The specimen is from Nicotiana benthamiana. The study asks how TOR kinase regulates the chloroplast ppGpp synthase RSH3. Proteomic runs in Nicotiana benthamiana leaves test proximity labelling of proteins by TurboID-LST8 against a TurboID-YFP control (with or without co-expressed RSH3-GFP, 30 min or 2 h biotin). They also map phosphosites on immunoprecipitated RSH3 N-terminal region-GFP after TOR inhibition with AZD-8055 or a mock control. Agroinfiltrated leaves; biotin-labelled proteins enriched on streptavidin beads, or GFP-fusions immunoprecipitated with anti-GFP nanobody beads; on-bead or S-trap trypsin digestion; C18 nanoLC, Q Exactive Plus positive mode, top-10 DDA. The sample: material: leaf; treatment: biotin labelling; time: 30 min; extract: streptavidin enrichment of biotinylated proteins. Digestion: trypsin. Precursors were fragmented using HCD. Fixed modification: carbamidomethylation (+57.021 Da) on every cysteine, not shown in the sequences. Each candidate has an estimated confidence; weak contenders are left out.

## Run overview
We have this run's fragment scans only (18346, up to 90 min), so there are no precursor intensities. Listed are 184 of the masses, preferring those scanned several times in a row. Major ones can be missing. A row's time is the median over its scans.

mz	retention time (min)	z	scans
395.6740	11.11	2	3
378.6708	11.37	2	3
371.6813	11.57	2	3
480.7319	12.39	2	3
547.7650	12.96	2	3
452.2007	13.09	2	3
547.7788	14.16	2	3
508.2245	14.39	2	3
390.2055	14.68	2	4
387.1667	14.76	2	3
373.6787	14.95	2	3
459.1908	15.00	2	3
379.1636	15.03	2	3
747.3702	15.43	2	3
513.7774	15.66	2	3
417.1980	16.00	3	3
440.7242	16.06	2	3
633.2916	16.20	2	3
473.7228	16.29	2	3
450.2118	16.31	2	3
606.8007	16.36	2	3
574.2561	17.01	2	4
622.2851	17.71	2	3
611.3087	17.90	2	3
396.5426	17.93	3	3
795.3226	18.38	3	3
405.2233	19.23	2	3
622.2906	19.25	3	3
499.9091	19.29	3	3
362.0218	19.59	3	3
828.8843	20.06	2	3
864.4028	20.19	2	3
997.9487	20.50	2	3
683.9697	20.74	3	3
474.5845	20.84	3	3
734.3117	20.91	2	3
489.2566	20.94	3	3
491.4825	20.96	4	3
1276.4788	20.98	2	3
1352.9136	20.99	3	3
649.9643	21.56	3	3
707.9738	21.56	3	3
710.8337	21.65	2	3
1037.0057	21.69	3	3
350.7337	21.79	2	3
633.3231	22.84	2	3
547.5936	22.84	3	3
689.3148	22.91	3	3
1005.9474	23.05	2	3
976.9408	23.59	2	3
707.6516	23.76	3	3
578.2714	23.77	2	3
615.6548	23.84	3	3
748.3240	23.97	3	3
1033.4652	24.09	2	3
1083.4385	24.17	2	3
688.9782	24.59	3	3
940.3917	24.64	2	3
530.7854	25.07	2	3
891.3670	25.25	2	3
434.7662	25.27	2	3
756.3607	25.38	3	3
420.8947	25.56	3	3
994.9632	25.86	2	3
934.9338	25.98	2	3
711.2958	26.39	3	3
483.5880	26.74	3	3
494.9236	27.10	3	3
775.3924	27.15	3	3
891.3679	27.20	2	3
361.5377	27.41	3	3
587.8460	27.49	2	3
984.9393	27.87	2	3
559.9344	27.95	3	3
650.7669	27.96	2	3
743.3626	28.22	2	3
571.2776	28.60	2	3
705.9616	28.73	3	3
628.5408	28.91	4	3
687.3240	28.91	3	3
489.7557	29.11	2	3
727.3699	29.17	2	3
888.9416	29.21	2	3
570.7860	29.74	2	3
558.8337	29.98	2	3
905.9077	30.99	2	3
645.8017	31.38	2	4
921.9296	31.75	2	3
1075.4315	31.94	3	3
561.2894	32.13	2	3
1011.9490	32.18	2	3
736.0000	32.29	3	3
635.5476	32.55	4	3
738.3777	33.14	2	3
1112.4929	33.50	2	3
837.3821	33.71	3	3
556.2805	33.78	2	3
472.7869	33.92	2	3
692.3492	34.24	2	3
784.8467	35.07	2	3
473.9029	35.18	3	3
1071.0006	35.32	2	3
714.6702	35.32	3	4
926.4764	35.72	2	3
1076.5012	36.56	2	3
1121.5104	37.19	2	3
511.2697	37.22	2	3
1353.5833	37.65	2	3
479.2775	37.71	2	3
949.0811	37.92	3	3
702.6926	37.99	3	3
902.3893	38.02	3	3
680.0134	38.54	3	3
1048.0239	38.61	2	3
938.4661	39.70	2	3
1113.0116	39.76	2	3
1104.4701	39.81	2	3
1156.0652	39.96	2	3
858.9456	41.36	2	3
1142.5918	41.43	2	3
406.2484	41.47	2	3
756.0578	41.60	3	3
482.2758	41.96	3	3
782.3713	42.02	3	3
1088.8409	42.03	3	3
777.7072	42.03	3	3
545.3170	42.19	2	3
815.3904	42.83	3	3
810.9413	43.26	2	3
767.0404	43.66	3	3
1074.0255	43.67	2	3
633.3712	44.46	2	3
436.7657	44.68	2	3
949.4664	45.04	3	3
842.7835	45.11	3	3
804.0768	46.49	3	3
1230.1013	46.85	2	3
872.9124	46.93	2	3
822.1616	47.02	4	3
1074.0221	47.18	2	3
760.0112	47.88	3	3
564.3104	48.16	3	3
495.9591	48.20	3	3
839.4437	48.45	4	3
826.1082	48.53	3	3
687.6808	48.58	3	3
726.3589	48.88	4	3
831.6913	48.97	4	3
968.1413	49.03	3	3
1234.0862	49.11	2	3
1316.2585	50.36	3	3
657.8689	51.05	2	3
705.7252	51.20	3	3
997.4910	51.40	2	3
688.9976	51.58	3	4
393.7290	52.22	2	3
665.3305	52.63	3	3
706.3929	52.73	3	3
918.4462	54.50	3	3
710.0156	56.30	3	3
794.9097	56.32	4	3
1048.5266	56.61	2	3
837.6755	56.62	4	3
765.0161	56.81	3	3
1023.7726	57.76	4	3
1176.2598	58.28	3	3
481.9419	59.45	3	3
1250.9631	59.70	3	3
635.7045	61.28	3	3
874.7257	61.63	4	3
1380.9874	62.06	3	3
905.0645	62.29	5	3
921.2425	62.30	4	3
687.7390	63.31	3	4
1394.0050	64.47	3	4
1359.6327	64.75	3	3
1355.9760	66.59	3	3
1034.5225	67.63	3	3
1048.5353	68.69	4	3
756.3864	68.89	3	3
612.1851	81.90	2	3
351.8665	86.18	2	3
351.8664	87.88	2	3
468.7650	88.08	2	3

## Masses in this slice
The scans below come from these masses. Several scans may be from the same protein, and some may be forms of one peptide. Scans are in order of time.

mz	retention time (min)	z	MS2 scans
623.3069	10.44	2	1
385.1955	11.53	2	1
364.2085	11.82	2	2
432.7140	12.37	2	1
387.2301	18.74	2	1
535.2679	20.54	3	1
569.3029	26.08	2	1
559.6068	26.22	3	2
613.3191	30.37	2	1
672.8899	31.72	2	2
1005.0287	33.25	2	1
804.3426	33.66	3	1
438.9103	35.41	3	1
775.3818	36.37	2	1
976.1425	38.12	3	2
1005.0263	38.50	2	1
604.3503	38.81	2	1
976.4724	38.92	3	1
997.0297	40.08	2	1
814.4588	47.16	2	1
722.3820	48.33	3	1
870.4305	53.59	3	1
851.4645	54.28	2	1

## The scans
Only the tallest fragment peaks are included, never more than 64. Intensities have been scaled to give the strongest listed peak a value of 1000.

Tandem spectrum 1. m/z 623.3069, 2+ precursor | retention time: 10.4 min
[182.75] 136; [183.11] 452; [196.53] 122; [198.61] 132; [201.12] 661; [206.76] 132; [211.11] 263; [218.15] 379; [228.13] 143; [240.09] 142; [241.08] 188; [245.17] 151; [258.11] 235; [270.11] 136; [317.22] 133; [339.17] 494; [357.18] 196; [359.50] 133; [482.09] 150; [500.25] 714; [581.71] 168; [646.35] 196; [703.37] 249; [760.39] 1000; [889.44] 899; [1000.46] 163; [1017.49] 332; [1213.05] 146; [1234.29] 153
Fragment annotation: {"y2": 218.15, "y3": 317.22, "y6": 646.35, "y7": 703.37, "y8": 760.39, "y9": 889.44, "y10": 1017.49, "b3": 357.18, "y10-NH3": 1000.46, "y10-H2O^2": 500.25, "b2-H2O": 211.11, "b3-H2O": 339.17, "a2": 201.12, "internal-VQ": 228.13, "internal-QE": 258.11}
Likeliest peptide: EVQEGGNNTVAK, 99%

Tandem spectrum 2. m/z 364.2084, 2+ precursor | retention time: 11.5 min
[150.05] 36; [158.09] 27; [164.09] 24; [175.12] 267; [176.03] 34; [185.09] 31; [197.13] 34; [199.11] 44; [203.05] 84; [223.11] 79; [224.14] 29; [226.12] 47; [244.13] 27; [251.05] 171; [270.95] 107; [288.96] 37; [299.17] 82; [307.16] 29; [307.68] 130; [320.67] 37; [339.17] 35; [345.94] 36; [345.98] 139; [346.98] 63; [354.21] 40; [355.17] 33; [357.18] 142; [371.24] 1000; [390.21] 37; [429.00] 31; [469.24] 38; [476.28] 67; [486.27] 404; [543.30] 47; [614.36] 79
Fragment annotation: none
Likeliest peptide: none found

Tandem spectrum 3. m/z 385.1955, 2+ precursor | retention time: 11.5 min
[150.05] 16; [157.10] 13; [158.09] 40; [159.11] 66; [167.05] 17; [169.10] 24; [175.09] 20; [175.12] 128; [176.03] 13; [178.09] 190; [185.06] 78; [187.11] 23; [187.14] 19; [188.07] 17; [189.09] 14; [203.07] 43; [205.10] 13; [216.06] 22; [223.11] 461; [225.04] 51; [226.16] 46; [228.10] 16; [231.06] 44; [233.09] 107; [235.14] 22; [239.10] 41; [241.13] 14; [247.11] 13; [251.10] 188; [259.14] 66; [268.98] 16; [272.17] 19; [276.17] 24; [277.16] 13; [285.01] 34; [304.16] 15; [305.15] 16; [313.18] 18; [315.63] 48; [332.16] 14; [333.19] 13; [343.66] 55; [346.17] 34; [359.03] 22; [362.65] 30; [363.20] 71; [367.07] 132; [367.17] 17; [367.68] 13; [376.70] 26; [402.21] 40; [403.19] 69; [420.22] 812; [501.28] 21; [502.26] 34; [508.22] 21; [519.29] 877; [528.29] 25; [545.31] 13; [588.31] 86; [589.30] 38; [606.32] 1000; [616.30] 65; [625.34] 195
Fragment annotation: {"y1": 175.12, "y2": 276.17, "y3": 363.20, "y4": 420.22, "y5": 519.29, "y6": 606.32, "b2": 251.10, "y1-NH3": 158.09, "y2-NH3": 259.14, "y3-NH3": 346.17, "y4-H2O": 402.21, "y4-NH3": 403.19, "y5-H2O": 501.28, "y5-NH3": 502.26, "y6-H2O": 588.31, "b2-H2O": 233.09, "b3-H2O": 332.16, "a2": 223.11, "internal-VG": 157.10, "internal-SV-CO": 159.11, "internal-SV-H2O": 169.10, "internal-SV": 187.11, "internal-ST": 189.09}
Likeliest peptide: YSVGSTR, 99%

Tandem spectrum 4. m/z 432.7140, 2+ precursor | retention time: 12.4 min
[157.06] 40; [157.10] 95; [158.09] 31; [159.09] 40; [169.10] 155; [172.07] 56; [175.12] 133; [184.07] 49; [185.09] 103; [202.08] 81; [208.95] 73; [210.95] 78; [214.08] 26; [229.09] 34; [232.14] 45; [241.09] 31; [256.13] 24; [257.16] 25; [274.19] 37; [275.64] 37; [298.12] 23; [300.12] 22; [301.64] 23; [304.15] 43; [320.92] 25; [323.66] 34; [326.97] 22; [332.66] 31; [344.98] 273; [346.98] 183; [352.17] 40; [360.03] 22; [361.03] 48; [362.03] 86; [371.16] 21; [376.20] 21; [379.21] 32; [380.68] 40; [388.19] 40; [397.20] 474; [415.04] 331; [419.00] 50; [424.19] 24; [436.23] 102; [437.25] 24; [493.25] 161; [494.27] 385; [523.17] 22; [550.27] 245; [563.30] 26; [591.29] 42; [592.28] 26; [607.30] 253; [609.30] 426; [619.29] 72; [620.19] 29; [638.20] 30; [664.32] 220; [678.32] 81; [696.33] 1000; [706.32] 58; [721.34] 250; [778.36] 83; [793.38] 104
Fragment annotation: {"y1": 175.12, "y2": 274.19, "y3": 437.25, "y4": 494.27, "y5": 609.30, "y6": 696.33, "y7": 793.38, "y7^2": 397.20, "b2": 169.10, "b3": 256.13, "b4": 371.16, "y1-NH3": 158.09, "y2-NH3": 257.16, "y6-H2O": 678.32, "y7-H2O^2": 388.19, "internal-PS-CO": 157.10, "internal-PS": 185.09, "internal-PSN(deam)": 300.12}
Likeliest peptide: APSN(deam)GYVR, 99%

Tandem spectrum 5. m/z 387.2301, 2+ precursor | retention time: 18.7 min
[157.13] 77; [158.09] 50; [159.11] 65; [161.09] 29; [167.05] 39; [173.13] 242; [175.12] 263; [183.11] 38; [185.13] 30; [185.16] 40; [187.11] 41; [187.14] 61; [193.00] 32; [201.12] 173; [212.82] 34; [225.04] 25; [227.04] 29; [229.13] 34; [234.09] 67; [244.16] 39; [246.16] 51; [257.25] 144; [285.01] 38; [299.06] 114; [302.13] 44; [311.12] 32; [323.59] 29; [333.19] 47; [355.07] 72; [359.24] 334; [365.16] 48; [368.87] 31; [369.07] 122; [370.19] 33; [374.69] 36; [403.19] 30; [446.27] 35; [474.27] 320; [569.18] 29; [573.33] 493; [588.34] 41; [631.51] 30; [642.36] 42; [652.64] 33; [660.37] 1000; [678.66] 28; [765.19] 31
Fragment annotation: {"y1": 175.12, "y2": 246.16, "y3": 359.24, "y4": 474.27, "y5": 573.33, "y6": 660.37, "b2": 201.12, "y1-NH3": 158.09, "y2-NH3": 229.13, "y6-H2O": 642.36, "b2-H2O": 183.11, "a2": 173.13, "internal-IA-CO": 157.13, "internal-SV-CO": 159.11, "internal-IA": 185.13, "internal-SV": 187.11, "internal-SVD": 302.13}
Likeliest peptide: ISVDIAR, 99%

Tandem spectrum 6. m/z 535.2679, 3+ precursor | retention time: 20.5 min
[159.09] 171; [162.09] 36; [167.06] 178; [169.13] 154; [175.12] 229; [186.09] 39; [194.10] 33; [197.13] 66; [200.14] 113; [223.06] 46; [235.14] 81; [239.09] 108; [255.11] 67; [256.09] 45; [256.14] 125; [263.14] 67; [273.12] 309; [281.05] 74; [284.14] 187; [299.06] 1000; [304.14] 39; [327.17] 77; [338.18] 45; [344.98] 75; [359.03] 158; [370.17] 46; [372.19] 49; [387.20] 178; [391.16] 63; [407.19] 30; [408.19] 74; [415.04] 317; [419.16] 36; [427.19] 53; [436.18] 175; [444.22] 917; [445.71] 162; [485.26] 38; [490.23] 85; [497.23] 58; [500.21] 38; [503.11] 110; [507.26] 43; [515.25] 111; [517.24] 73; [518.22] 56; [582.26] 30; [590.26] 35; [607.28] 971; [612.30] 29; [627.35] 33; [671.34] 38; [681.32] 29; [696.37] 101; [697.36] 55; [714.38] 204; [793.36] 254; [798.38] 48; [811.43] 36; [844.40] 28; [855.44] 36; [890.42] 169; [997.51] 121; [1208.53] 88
Fragment annotation: {"y1": 175.12, "y3": 387.20, "y3^2": 194.10, "y4": 444.22, "y5": 607.28, "y5^2": 304.14, "y6": 793.36, "y7": 890.42, "y7^2": 445.71, "y11": 1208.53, "b2": 200.14, "b7": 627.35, "b8": 714.38, "b9": 811.43, "b10": 997.51, "y2-NH3": 273.12, "y3-NH3": 370.17, "y4-NH3": 427.19, "y5-NH3": 590.26, "b8-H2O": 696.37, "internal-PV-CO": 169.13, "internal-PV": 197.13, "internal-PW-CO": 256.14, "internal-PW": 284.14, "internal-PVSSGS": 515.25, "imm W": 159.09}
Likeliest peptide: AKPVSSGSPWYGPDR, 99%

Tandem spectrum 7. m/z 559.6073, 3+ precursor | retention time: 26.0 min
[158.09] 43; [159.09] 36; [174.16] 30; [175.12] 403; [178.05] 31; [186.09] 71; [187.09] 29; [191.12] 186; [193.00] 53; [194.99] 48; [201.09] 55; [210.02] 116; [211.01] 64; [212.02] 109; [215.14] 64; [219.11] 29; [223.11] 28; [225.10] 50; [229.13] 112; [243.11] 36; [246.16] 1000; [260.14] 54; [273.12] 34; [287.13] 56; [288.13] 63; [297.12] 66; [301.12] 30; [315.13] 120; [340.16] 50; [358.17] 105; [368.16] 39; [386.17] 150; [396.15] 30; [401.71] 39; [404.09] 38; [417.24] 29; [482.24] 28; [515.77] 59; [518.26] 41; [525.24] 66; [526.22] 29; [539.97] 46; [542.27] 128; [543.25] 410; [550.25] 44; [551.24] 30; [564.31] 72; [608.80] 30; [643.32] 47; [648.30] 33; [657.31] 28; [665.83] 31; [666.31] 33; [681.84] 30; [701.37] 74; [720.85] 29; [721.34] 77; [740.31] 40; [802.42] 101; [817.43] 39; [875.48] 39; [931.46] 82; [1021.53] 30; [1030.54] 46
Fragment annotation: {"y1": 175.12, "y3": 417.24, "y4": 564.31, "y5": 701.37, "y6": 802.42, "y6^2": 401.71, "y7": 931.46, "y8": 1030.54, "y8^2": 515.77, "y10^2": 608.80, "b2": 219.11, "y1-NH3": 158.09, "y2-NH3": 287.13, "y11-NH3^2": 657.31, "y12-H2O^2": 720.85, "y12-NH3^2": 721.34, "a2": 191.12, "internal-NGE": 301.12, "internal-ETH": 368.16}
Likeliest peptide: AFQNGEVETHFIER, 99%

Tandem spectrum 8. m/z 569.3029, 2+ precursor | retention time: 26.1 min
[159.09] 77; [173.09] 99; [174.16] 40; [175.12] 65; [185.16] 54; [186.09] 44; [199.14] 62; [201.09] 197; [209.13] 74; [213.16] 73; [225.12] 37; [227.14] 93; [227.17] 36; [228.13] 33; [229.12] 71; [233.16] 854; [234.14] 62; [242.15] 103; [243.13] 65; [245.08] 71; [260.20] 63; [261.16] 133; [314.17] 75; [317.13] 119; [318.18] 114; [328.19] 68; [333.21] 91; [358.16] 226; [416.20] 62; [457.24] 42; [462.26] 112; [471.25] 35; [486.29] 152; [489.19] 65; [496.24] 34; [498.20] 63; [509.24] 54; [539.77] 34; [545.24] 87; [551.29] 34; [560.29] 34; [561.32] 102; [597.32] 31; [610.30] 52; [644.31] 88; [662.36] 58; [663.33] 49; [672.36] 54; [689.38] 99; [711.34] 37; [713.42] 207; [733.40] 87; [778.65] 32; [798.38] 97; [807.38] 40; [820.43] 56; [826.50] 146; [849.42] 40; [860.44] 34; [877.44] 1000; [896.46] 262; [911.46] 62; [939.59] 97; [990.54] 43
Fragment annotation: {"y2": 234.14, "y3": 333.21, "y4": 462.26, "y5": 561.32, "y6": 689.38, "y7": 820.43, "y8": 877.44, "y9": 990.54, "b2": 261.16, "b3": 318.18, "y6-NH3": 672.36, "a2": 233.16, "internal-QV": 228.13, "internal-VE": 229.12, "internal-GMQ": 317.13, "internal-VEV": 328.19, "internal-GMQV": 416.20}
Likeliest peptide: FIGMQVEVSK, 99%

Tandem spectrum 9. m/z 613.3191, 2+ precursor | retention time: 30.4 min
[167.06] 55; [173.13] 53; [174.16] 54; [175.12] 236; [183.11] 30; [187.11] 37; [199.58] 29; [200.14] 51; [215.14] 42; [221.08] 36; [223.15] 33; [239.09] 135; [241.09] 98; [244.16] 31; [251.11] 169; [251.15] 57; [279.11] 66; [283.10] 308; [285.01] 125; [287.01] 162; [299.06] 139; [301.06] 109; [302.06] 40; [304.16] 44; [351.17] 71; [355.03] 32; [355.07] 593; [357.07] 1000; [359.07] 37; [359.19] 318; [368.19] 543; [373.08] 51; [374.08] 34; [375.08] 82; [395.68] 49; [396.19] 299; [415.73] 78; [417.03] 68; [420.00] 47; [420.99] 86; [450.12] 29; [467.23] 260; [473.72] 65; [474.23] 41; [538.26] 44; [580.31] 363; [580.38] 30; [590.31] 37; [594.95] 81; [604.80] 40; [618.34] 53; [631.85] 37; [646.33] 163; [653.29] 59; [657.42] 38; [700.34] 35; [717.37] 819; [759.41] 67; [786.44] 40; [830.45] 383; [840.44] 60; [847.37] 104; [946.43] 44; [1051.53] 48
Fragment annotation: {"y1": 175.12, "y2": 304.16, "y3": 467.23, "y4": 580.31, "y5": 717.37, "y5^2": 359.19, "y6": 830.45, "y6^2": 415.73, "b3": 283.10, "b4": 396.19, "b6": 646.33, "b7": 759.41, "b9": 1051.53, "y5-NH3": 700.34, "a4": 368.19, "precursor-NH3^2": 604.80, "internal-IH-CO": 223.15, "internal-IH": 251.15}
Likeliest peptide: (pyro)-QGNIIHLYER, 99%

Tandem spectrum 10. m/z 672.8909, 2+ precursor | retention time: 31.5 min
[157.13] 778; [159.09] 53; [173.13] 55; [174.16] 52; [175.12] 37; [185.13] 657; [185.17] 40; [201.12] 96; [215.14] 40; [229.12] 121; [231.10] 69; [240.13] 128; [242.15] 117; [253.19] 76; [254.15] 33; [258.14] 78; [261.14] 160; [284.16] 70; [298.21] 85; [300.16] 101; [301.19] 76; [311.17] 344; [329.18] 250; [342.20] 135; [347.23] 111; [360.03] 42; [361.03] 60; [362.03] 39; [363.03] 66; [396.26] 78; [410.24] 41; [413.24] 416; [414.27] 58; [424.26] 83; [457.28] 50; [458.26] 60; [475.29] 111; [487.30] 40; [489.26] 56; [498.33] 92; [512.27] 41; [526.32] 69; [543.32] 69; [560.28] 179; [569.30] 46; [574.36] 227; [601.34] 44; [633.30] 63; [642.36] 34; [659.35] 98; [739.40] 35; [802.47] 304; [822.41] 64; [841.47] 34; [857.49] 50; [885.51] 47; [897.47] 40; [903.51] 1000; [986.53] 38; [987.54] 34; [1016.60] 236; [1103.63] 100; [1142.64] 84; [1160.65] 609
Fragment annotation: {"y3": 347.23, "y4": 475.29, "y5": 574.36, "y7": 802.47, "y8": 903.51, "y9": 1016.60, "y10": 1103.63, "y11": 1160.65, "b2": 185.13, "b3": 242.15, "b4": 329.18, "b6": 543.32, "y4-H2O": 457.28, "y4-NH3": 458.26, "y8-H2O": 885.51, "y11-H2O": 1142.64, "b4-H2O": 311.17, "b5-H2O": 424.26, "a2": 157.13, "a4": 301.19, "internal-SI-CO": 173.13, "internal-SI": 201.12, "internal-IT": 215.14, "internal-EV": 229.12, "internal-TE": 231.10, "internal-LGS-H2O": 240.13, "internal-LGS": 258.14}
Likeliest peptide: ALGSITEVVQTVK, 99%

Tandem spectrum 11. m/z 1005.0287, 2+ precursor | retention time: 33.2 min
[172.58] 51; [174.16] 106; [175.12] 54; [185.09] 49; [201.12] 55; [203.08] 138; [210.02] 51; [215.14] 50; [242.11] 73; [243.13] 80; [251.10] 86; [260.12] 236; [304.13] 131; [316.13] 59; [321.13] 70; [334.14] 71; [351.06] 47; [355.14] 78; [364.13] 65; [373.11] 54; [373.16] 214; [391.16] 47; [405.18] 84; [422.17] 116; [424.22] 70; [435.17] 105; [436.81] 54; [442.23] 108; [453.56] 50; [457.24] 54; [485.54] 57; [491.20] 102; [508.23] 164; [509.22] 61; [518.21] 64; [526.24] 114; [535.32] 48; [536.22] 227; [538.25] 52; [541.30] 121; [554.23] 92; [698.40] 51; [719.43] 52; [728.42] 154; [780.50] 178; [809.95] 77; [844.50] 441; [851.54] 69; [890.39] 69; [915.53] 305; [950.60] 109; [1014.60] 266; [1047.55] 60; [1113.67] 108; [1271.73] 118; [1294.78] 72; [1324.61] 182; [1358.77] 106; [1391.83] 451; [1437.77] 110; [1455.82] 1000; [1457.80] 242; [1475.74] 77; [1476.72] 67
Fragment annotation: {"y8": 844.50, "y9": 915.53, "y10": 1014.60, "y11": 1113.67, "y13": 1271.73, "y14": 1358.77, "y15": 1455.82, "y15^2": 728.42, "y16^2": 809.95, "b2": 203.08, "b3": 304.13, "b4": 391.16, "b5": 554.23, "y8-CH4SO": 780.50, "y9-CH4SO": 851.54, "y10-CH4SO": 950.60, "y15-CH4SO": 1391.83, "b4-H2O": 373.16, "b5-H2O": 536.22, "a5": 526.24, "internal-PS": 185.09, "internal-TV": 201.12, "internal-PSG": 242.11, "internal-SY": 251.10, "internal-ATS": 260.12, "internal-APM(ox)": 316.13, "internal-YPSG": 405.18, "internal-PSGTV": 442.23, "internal-PSGTVV": 541.30}
Likeliest peptide: MATSYPSGTVVAPM(ox)AGLLVK, 99%

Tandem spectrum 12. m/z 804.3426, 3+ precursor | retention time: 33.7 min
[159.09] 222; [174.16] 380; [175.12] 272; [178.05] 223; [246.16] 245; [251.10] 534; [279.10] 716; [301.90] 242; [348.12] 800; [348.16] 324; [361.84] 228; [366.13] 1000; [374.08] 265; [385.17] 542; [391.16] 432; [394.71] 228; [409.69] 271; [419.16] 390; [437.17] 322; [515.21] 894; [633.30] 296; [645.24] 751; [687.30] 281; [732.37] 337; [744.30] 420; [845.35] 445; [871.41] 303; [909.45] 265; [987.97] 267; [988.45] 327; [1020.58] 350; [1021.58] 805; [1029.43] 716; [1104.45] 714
Fragment annotation: none
Likeliest peptide: unassigned

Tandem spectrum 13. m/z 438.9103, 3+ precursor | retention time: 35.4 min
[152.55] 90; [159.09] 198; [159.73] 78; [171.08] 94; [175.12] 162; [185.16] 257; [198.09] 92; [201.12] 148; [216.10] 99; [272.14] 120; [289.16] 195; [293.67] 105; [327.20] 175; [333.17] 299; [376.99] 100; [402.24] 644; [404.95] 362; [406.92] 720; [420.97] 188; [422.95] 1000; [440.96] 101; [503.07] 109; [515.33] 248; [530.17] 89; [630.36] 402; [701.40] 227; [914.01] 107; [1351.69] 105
Fragment annotation: {"y1": 175.12, "y2": 289.16, "y3": 402.24, "y4": 515.33, "y5": 630.36, "y6": 701.40, "b3": 327.20, "y2-NH3": 272.14, "a2": 185.16, "internal-NT-H2O": 198.09, "internal-NT": 216.10, "imm W": 159.09}
Likeliest peptide: VINTWADIINR, 99%

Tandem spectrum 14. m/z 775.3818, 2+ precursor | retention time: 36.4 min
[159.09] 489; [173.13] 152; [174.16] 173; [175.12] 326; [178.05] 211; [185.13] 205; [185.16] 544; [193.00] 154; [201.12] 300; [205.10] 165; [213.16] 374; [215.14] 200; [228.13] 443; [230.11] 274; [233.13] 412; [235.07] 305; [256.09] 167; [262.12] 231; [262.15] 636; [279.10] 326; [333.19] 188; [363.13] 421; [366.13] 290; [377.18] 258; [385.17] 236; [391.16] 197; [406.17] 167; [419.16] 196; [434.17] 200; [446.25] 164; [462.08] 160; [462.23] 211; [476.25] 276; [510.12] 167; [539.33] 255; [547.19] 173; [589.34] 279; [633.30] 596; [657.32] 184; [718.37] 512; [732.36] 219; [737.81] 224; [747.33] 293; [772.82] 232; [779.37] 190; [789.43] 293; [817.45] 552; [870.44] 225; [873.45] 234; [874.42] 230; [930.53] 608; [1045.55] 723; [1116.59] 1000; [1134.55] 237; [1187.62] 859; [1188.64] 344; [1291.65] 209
Fragment annotation: {"y1": 175.12, "y2": 262.15, "y3": 377.18, "y4": 476.25, "y5": 589.34, "y6": 718.37, "y7": 817.45, "y8": 930.53, "y9": 1045.55, "y10": 1116.59, "y11": 1187.62, "b2": 235.07, "b3": 363.13, "b4": 434.17, "a4": 406.17}
Likeliest peptide: M(ox)SQAADLVELVDSR, 99%

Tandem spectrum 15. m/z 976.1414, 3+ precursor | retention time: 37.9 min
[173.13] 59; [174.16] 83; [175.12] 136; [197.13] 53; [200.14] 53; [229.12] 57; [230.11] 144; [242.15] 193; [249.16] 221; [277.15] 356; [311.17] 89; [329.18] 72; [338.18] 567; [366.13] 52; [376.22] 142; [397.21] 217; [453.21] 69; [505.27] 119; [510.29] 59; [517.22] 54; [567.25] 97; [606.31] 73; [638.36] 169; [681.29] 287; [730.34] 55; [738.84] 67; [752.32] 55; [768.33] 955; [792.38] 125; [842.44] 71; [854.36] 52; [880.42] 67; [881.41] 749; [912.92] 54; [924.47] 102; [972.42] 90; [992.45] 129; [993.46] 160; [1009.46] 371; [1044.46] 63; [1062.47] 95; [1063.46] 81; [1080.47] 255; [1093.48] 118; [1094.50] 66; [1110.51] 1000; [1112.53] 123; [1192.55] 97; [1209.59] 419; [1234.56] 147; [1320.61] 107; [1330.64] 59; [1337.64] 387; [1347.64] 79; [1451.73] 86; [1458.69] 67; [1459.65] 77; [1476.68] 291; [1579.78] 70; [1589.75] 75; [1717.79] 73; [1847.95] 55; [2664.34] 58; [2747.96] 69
Fragment annotation: {"y1": 175.12, "y2": 338.18, "y3": 453.21, "y4": 567.25, "y5": 681.29, "y6": 768.33, "y7": 881.41, "y8": 1009.46, "y9": 1110.51, "y10": 1209.59, "y11": 1337.64, "y13": 1579.78, "b2": 277.15, "b3": 376.22, "b4": 505.27, "b5": 606.31, "b7": 792.38, "b9": 993.46, "b10": 1080.47, "b12": 1234.56, "b13": 1347.64, "b14": 1476.68, "b15": 1589.75, "y8-NH3": 992.45, "y9-NH3": 1093.48, "y10-NH3": 1192.55, "y11-NH3": 1320.61, "b10-H2O": 1062.47, "b10-NH3": 1063.46, "b14-H2O": 1458.69, "b14-NH3": 1459.65, "a2": 249.16, "internal-VE": 229.12, "internal-TQ": 230.11, "internal-IQ": 242.15, "internal-QVT-H2O": 311.17, "internal-QVT": 329.18, "internal-PGLE": 397.21, "internal-PGLEI": 510.29}
Likeliest peptide: YLVETGESNSPGLEIQVTQLSNNDYR, 99%

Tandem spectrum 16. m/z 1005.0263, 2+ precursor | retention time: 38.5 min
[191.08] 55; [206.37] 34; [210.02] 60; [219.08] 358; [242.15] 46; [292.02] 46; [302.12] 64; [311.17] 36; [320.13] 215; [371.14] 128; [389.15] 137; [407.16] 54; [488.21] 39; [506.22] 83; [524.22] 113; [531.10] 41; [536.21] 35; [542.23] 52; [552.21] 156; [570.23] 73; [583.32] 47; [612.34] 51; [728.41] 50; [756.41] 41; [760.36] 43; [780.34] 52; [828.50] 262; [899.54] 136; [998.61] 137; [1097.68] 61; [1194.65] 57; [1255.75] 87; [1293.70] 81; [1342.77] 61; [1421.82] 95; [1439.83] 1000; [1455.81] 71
Fragment annotation: {"y8": 828.50, "y9": 899.54, "y10": 998.61, "y11": 1097.68, "y13": 1255.75, "y14": 1342.77, "y15": 1439.83, "b2": 219.08, "b3": 320.13, "b4": 407.16, "b5": 570.23, "y15-H2O": 1421.82, "b3-H2O": 302.12, "b4-H2O": 389.15, "b5-H2O": 552.21, "a2": 191.08, "a5": 542.23, "internal-AGL": 242.15}
Likeliest peptide: M(ox)ATSYPSGTVVAPMAGLLVK, 99%

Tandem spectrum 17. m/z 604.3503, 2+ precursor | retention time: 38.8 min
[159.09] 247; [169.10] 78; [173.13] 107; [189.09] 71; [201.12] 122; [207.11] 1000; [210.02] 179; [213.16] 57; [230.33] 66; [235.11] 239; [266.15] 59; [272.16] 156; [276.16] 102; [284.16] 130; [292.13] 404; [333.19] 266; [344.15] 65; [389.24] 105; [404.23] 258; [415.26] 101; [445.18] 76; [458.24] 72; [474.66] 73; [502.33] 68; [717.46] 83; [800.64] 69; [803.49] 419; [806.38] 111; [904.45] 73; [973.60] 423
Fragment annotation: {"y2": 276.16, "y3": 389.24, "y4": 502.33, "y7": 803.49, "y9": 973.60, "b2": 235.11, "b3": 292.13, "a2": 207.11, "internal-IS-CO": 173.13, "internal-ST": 189.09, "internal-IS": 201.12, "internal-ISTI": 415.26}
Likeliest peptide: SFGISTILLEK, 99%

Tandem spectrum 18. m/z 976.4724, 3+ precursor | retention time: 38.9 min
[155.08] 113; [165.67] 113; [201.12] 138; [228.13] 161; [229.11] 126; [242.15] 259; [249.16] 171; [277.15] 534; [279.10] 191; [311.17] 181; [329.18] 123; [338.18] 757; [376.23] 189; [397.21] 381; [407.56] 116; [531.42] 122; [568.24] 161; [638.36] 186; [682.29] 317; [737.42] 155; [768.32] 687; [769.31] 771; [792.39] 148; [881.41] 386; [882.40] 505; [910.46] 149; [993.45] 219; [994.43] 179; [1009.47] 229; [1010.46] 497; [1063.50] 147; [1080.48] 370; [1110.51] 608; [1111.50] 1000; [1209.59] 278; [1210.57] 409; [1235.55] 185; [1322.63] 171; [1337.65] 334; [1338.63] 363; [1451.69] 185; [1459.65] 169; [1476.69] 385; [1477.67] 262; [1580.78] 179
Relative to scan 15, this peptide measures about 0.99 Da heavier. Shared peaks include scan 15's b2, b3, b7, b9, b10, b14 and y2. Moved by the same mass: that scan's y4 to 568.24, y5 to 682.29, y6 to 769.31, y7 to 882.40, y8 to 1010.46.
Fragment annotation: {"y2": 338.18, "y4": 568.24, "y5": 682.29, "y6": 769.31, "y7": 882.40, "y8": 1010.46, "y9": 1111.50, "y10": 1210.57, "y11": 1338.63, "y12": 1451.69, "y13": 1580.78, "b2": 277.15, "b3": 376.23, "b7": 792.39, "b9": 993.45, "b10": 1080.48, "b14": 1476.69, "b14-NH3": 1459.65, "a2": 249.16, "internal-PG": 155.08, "internal-VT": 201.12, "internal-QV": 228.13, "internal-IQ": 242.15, "internal-DY": 279.10, "internal-QVT": 329.18, "internal-PGLE": 397.21, "internal-PGLEIQ": 638.36}
Likeliest peptide: YLVETGESNSPGLEIQVTQLSNN(deam)DYR, 90%; else YLVETGESNSPGLEIQVTQLSN(deam)NDYR, 5%

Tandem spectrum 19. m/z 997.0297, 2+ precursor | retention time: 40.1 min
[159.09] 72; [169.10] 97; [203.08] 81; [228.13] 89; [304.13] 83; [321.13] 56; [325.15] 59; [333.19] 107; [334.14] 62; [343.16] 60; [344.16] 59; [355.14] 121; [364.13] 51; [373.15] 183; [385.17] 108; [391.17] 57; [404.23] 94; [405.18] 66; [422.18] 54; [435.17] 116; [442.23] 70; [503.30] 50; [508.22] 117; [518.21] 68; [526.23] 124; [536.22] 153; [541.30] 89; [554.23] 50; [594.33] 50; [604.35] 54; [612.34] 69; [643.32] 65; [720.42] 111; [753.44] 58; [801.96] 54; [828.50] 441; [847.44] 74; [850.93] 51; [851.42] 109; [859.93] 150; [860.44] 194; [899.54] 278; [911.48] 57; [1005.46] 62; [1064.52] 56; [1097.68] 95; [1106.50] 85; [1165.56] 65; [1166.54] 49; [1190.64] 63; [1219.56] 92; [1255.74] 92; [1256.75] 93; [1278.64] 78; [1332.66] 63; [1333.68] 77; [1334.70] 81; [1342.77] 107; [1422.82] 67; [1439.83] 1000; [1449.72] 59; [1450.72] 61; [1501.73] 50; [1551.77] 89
Relative to scan 16, this peptide measures about 15.99 Da lighter. The peaks in common include that scan's y8, y9, y11, y13, y14 and y15. Shifted by that mass: scan 16's b2 to 203.08, b3 to 304.13, b4 to 391.17, b5 to 554.23.
Fragment annotation: {"y8": 828.50, "y9": 899.54, "y11": 1097.68, "y13": 1255.74, "y14": 1342.77, "y15": 1439.83, "y15^2": 720.42, "y16^2": 801.96, "b2": 203.08, "b3": 304.13, "b4": 391.17, "b5": 554.23, "b12": 1165.56, "y15-NH3": 1422.82, "b4-H2O": 373.15, "b5-H2O": 536.22, "a5": 526.23, "internal-AP": 169.10, "internal-PSGT": 343.16, "internal-YPSG": 405.18, "internal-PSGTVV": 541.30, "y13 13C": 1256.75}
Likeliest peptide: MATSYPSGTVVAPMAGLLVK, 90%

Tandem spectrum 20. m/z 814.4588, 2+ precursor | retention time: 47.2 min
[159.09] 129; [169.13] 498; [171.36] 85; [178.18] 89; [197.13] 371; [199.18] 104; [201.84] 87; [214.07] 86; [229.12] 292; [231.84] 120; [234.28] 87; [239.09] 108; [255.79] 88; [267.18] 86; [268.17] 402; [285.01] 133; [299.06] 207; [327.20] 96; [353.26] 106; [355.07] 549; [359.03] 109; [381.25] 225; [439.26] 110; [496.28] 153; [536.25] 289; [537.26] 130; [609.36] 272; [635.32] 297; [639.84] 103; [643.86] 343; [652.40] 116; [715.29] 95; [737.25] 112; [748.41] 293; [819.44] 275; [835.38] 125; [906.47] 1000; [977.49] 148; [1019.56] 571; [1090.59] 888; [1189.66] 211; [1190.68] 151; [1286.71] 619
Fragment annotation: {"y5": 536.25, "y6": 635.32, "y7": 748.41, "y8": 819.44, "y9": 906.47, "y10": 1019.56, "y11": 1090.59, "y12": 1189.66, "y13": 1286.71, "y13^2": 643.86, "b2": 229.12, "b4": 439.26, "b6": 609.36, "internal-PV-CO": 169.13, "internal-PV": 197.13, "internal-PVA": 268.17, "internal-IPVA": 381.25}
Likeliest peptide: LDIPVALSALVSACAK, 99%

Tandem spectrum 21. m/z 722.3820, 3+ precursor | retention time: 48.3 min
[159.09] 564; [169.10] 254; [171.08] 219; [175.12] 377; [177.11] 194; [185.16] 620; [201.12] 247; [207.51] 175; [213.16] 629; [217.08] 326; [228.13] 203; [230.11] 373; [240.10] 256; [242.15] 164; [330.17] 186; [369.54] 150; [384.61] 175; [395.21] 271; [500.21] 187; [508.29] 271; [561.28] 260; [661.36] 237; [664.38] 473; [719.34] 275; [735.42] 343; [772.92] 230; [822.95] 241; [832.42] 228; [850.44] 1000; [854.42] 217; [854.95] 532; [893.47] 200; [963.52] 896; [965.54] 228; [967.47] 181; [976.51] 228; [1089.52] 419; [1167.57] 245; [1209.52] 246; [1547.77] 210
Fragment annotation: {"y1": 175.12, "y3": 395.21, "y4": 508.29, "y6": 664.38, "y7": 735.42, "y8": 850.44, "y9": 963.52, "b5": 561.28, "b7": 719.34, "b8": 832.42, "b10": 1089.52, "y17-H2O^2": 893.47, "internal-AGV": 228.13, "internal-AGT": 230.11}
Likeliest peptide: LM(ox)TQAGTIEQILDAGVLGYR, 99%

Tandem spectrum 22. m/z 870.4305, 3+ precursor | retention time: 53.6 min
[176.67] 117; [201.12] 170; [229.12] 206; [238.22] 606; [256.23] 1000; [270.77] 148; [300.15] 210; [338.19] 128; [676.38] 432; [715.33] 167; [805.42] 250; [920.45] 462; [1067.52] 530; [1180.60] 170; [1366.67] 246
Fragment annotation: {"y2": 338.19, "y5": 676.38, "y6": 805.42, "y7": 920.45, "y8": 1067.52, "y9": 1180.60, "y11": 1366.67, "b2": 229.12, "b3": 300.15, "b7": 715.33, "a2": 201.12}
Likeliest peptide: DLASAEQLSSQIGELFDEPQIYR, 90%

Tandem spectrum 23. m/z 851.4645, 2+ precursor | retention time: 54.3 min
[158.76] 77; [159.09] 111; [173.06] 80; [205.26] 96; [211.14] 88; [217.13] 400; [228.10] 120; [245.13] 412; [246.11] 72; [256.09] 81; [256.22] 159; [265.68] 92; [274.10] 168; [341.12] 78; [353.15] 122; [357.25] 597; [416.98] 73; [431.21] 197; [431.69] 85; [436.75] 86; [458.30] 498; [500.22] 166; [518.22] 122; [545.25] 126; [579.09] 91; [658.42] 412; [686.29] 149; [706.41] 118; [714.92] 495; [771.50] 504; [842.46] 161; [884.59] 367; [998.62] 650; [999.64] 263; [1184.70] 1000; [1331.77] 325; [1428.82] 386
Fragment annotation: {"y3": 357.25, "y4": 458.30, "y6": 658.42, "y7": 771.50, "y8": 884.59, "y9": 998.62, "y10": 1184.70, "y11": 1331.77, "y12": 1428.82, "y12^2": 714.92, "b2": 173.06, "b3": 274.10, "b5": 518.22, "y12-NH3^2": 706.41, "b3-H2O": 256.09, "b4-H2O": 353.15, "b5-H2O": 500.22, "b6-H2O": 686.29, "a3": 246.11, "precursor-H2O^2": 842.46, "internal-PI": 211.14, "internal-PF-CO": 217.13, "internal-PF": 245.13, "internal-PFW": 431.21, "internal-PFWN": 545.25, "imm W": 159.09}
Likeliest peptide: N(deam)GTPFWNLLTVTPIK, 98%

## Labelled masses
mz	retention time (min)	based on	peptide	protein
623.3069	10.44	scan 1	EVQEGGNNTVAK	Phospholipase D (A0A0M4UPT2)
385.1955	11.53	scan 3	YSVGSTR	Phototropin-2-like isoform X1 (A0AC58TBF2)
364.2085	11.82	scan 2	no label	-
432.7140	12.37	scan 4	APSN(deam)GYVR	Methylcrotonoyl-CoA carboxylase subunit alpha, mitochondrial (A0A1U7VDQ2)
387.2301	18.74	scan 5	ISVDIAR	Probable LRR receptor-like serine/threonine-protein kinase At4g20940 isoform X1 (A0A1U7YQU7)
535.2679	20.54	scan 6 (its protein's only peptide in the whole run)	AKPVSSGSPWYGPDR	CAB16 (or a close relative) (rests on one peptide)
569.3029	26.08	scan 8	FIGMQVEVSK	Phototropin-2-like isoform X1 (A0AC58TBF2)
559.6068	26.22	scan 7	AFQNGEVETHFIER	Methylcrotonoyl-CoA carboxylase subunit alpha, mitochondrial (A0A1U7VDQ2)
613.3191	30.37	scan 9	(pyro)-QGNIIHLYER	Methylcrotonoyl-CoA carboxylase subunit alpha, mitochondrial (A0A1U7VDQ2)
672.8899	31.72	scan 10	ALGSITEVVQTVK	Phototropin-2-like isoform X1 (A0AC58TBF2)
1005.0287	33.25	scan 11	MATSYPSGTVVAPM(ox)AGLLVK	Methylcrotonoyl-CoA carboxylase subunit alpha, mitochondrial (A0A1U7VDQ2)
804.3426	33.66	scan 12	no label	-
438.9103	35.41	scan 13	VINTWADIINR	psbA
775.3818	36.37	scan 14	M(ox)SQAADLVELVDSR	Biotin carboxyl carrier protein of acetyl-CoA carboxylase (A0A1U7XZP5)
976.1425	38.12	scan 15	YLVETGESNSPGLEIQVTQLSNNDYR	Methylcrotonoyl-CoA carboxylase subunit alpha, mitochondrial (A0A1U7VDQ2)
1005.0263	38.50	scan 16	M(ox)ATSYPSGTVVAPMAGLLVK	Methylcrotonoyl-CoA carboxylase subunit alpha, mitochondrial (A0A1U7VDQ2)
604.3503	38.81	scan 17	SFGISTILLEK	Methylcrotonoyl-CoA carboxylase subunit alpha, mitochondrial (A0A1U7VDQ2)
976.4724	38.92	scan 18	YLVETGESNSPGLEIQVTQLSNN(deam)DYR (site uncertain)	Methylcrotonoyl-CoA carboxylase subunit alpha, mitochondrial (A0A1U7VDQ2)
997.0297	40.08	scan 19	MATSYPSGTVVAPMAGLLVK	Methylcrotonoyl-CoA carboxylase subunit alpha, mitochondrial (A0A1U7VDQ2)
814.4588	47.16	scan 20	LDIPVALSALVSACAK	14 kDa proline-rich protein DC2.15-like (A0A1U7YPS7)
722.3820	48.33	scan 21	LM(ox)TQAGTIEQILDAGVLGYR	Probable LRR receptor-like serine/threonine-protein kinase At4g20940 isoform X1 (A0A1U7YQU7)
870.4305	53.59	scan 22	DLASAEQLSSQIGELFDEPQIYR	NbG6PDH-Cyto
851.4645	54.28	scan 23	N(deam)GTPFWNLLTVTPIK	Phototropin-2-like isoform X1 (A0AC58TBF2)

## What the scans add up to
- Scans 3, 8, 10 and 23: 4 peptides of Phototropin-2-like isoform X1 (LOC107764484, A0AC58TBF2, Nicotiana tabacum). These scans cover residues 132-138, 238-252, 261-270 and 300-312 of its 986 residues.
- Scans 4, 7, 9, 11, 15, 16, 17, 18 and 19: 6 peptides of Methylcrotonoyl-CoA carboxylase subunit alpha, mitochondrial (LOC104216169, A0A1U7VDQ2, Nicotiana sylvestris). These scans cover residues 228-238, 255-264, 469-482, 578-603, 658-677 and 706-713 of its 734 residues.
- Scans 5 and 21: 2 peptides of Probable LRR receptor-like serine/threonine-protein kinase At4g20940 isoform X1 (LOC104247322, A0A1U7YQU7, Nicotiana sylvestris). These scans cover residues 885-891 and 931-950 of its 1061 residues.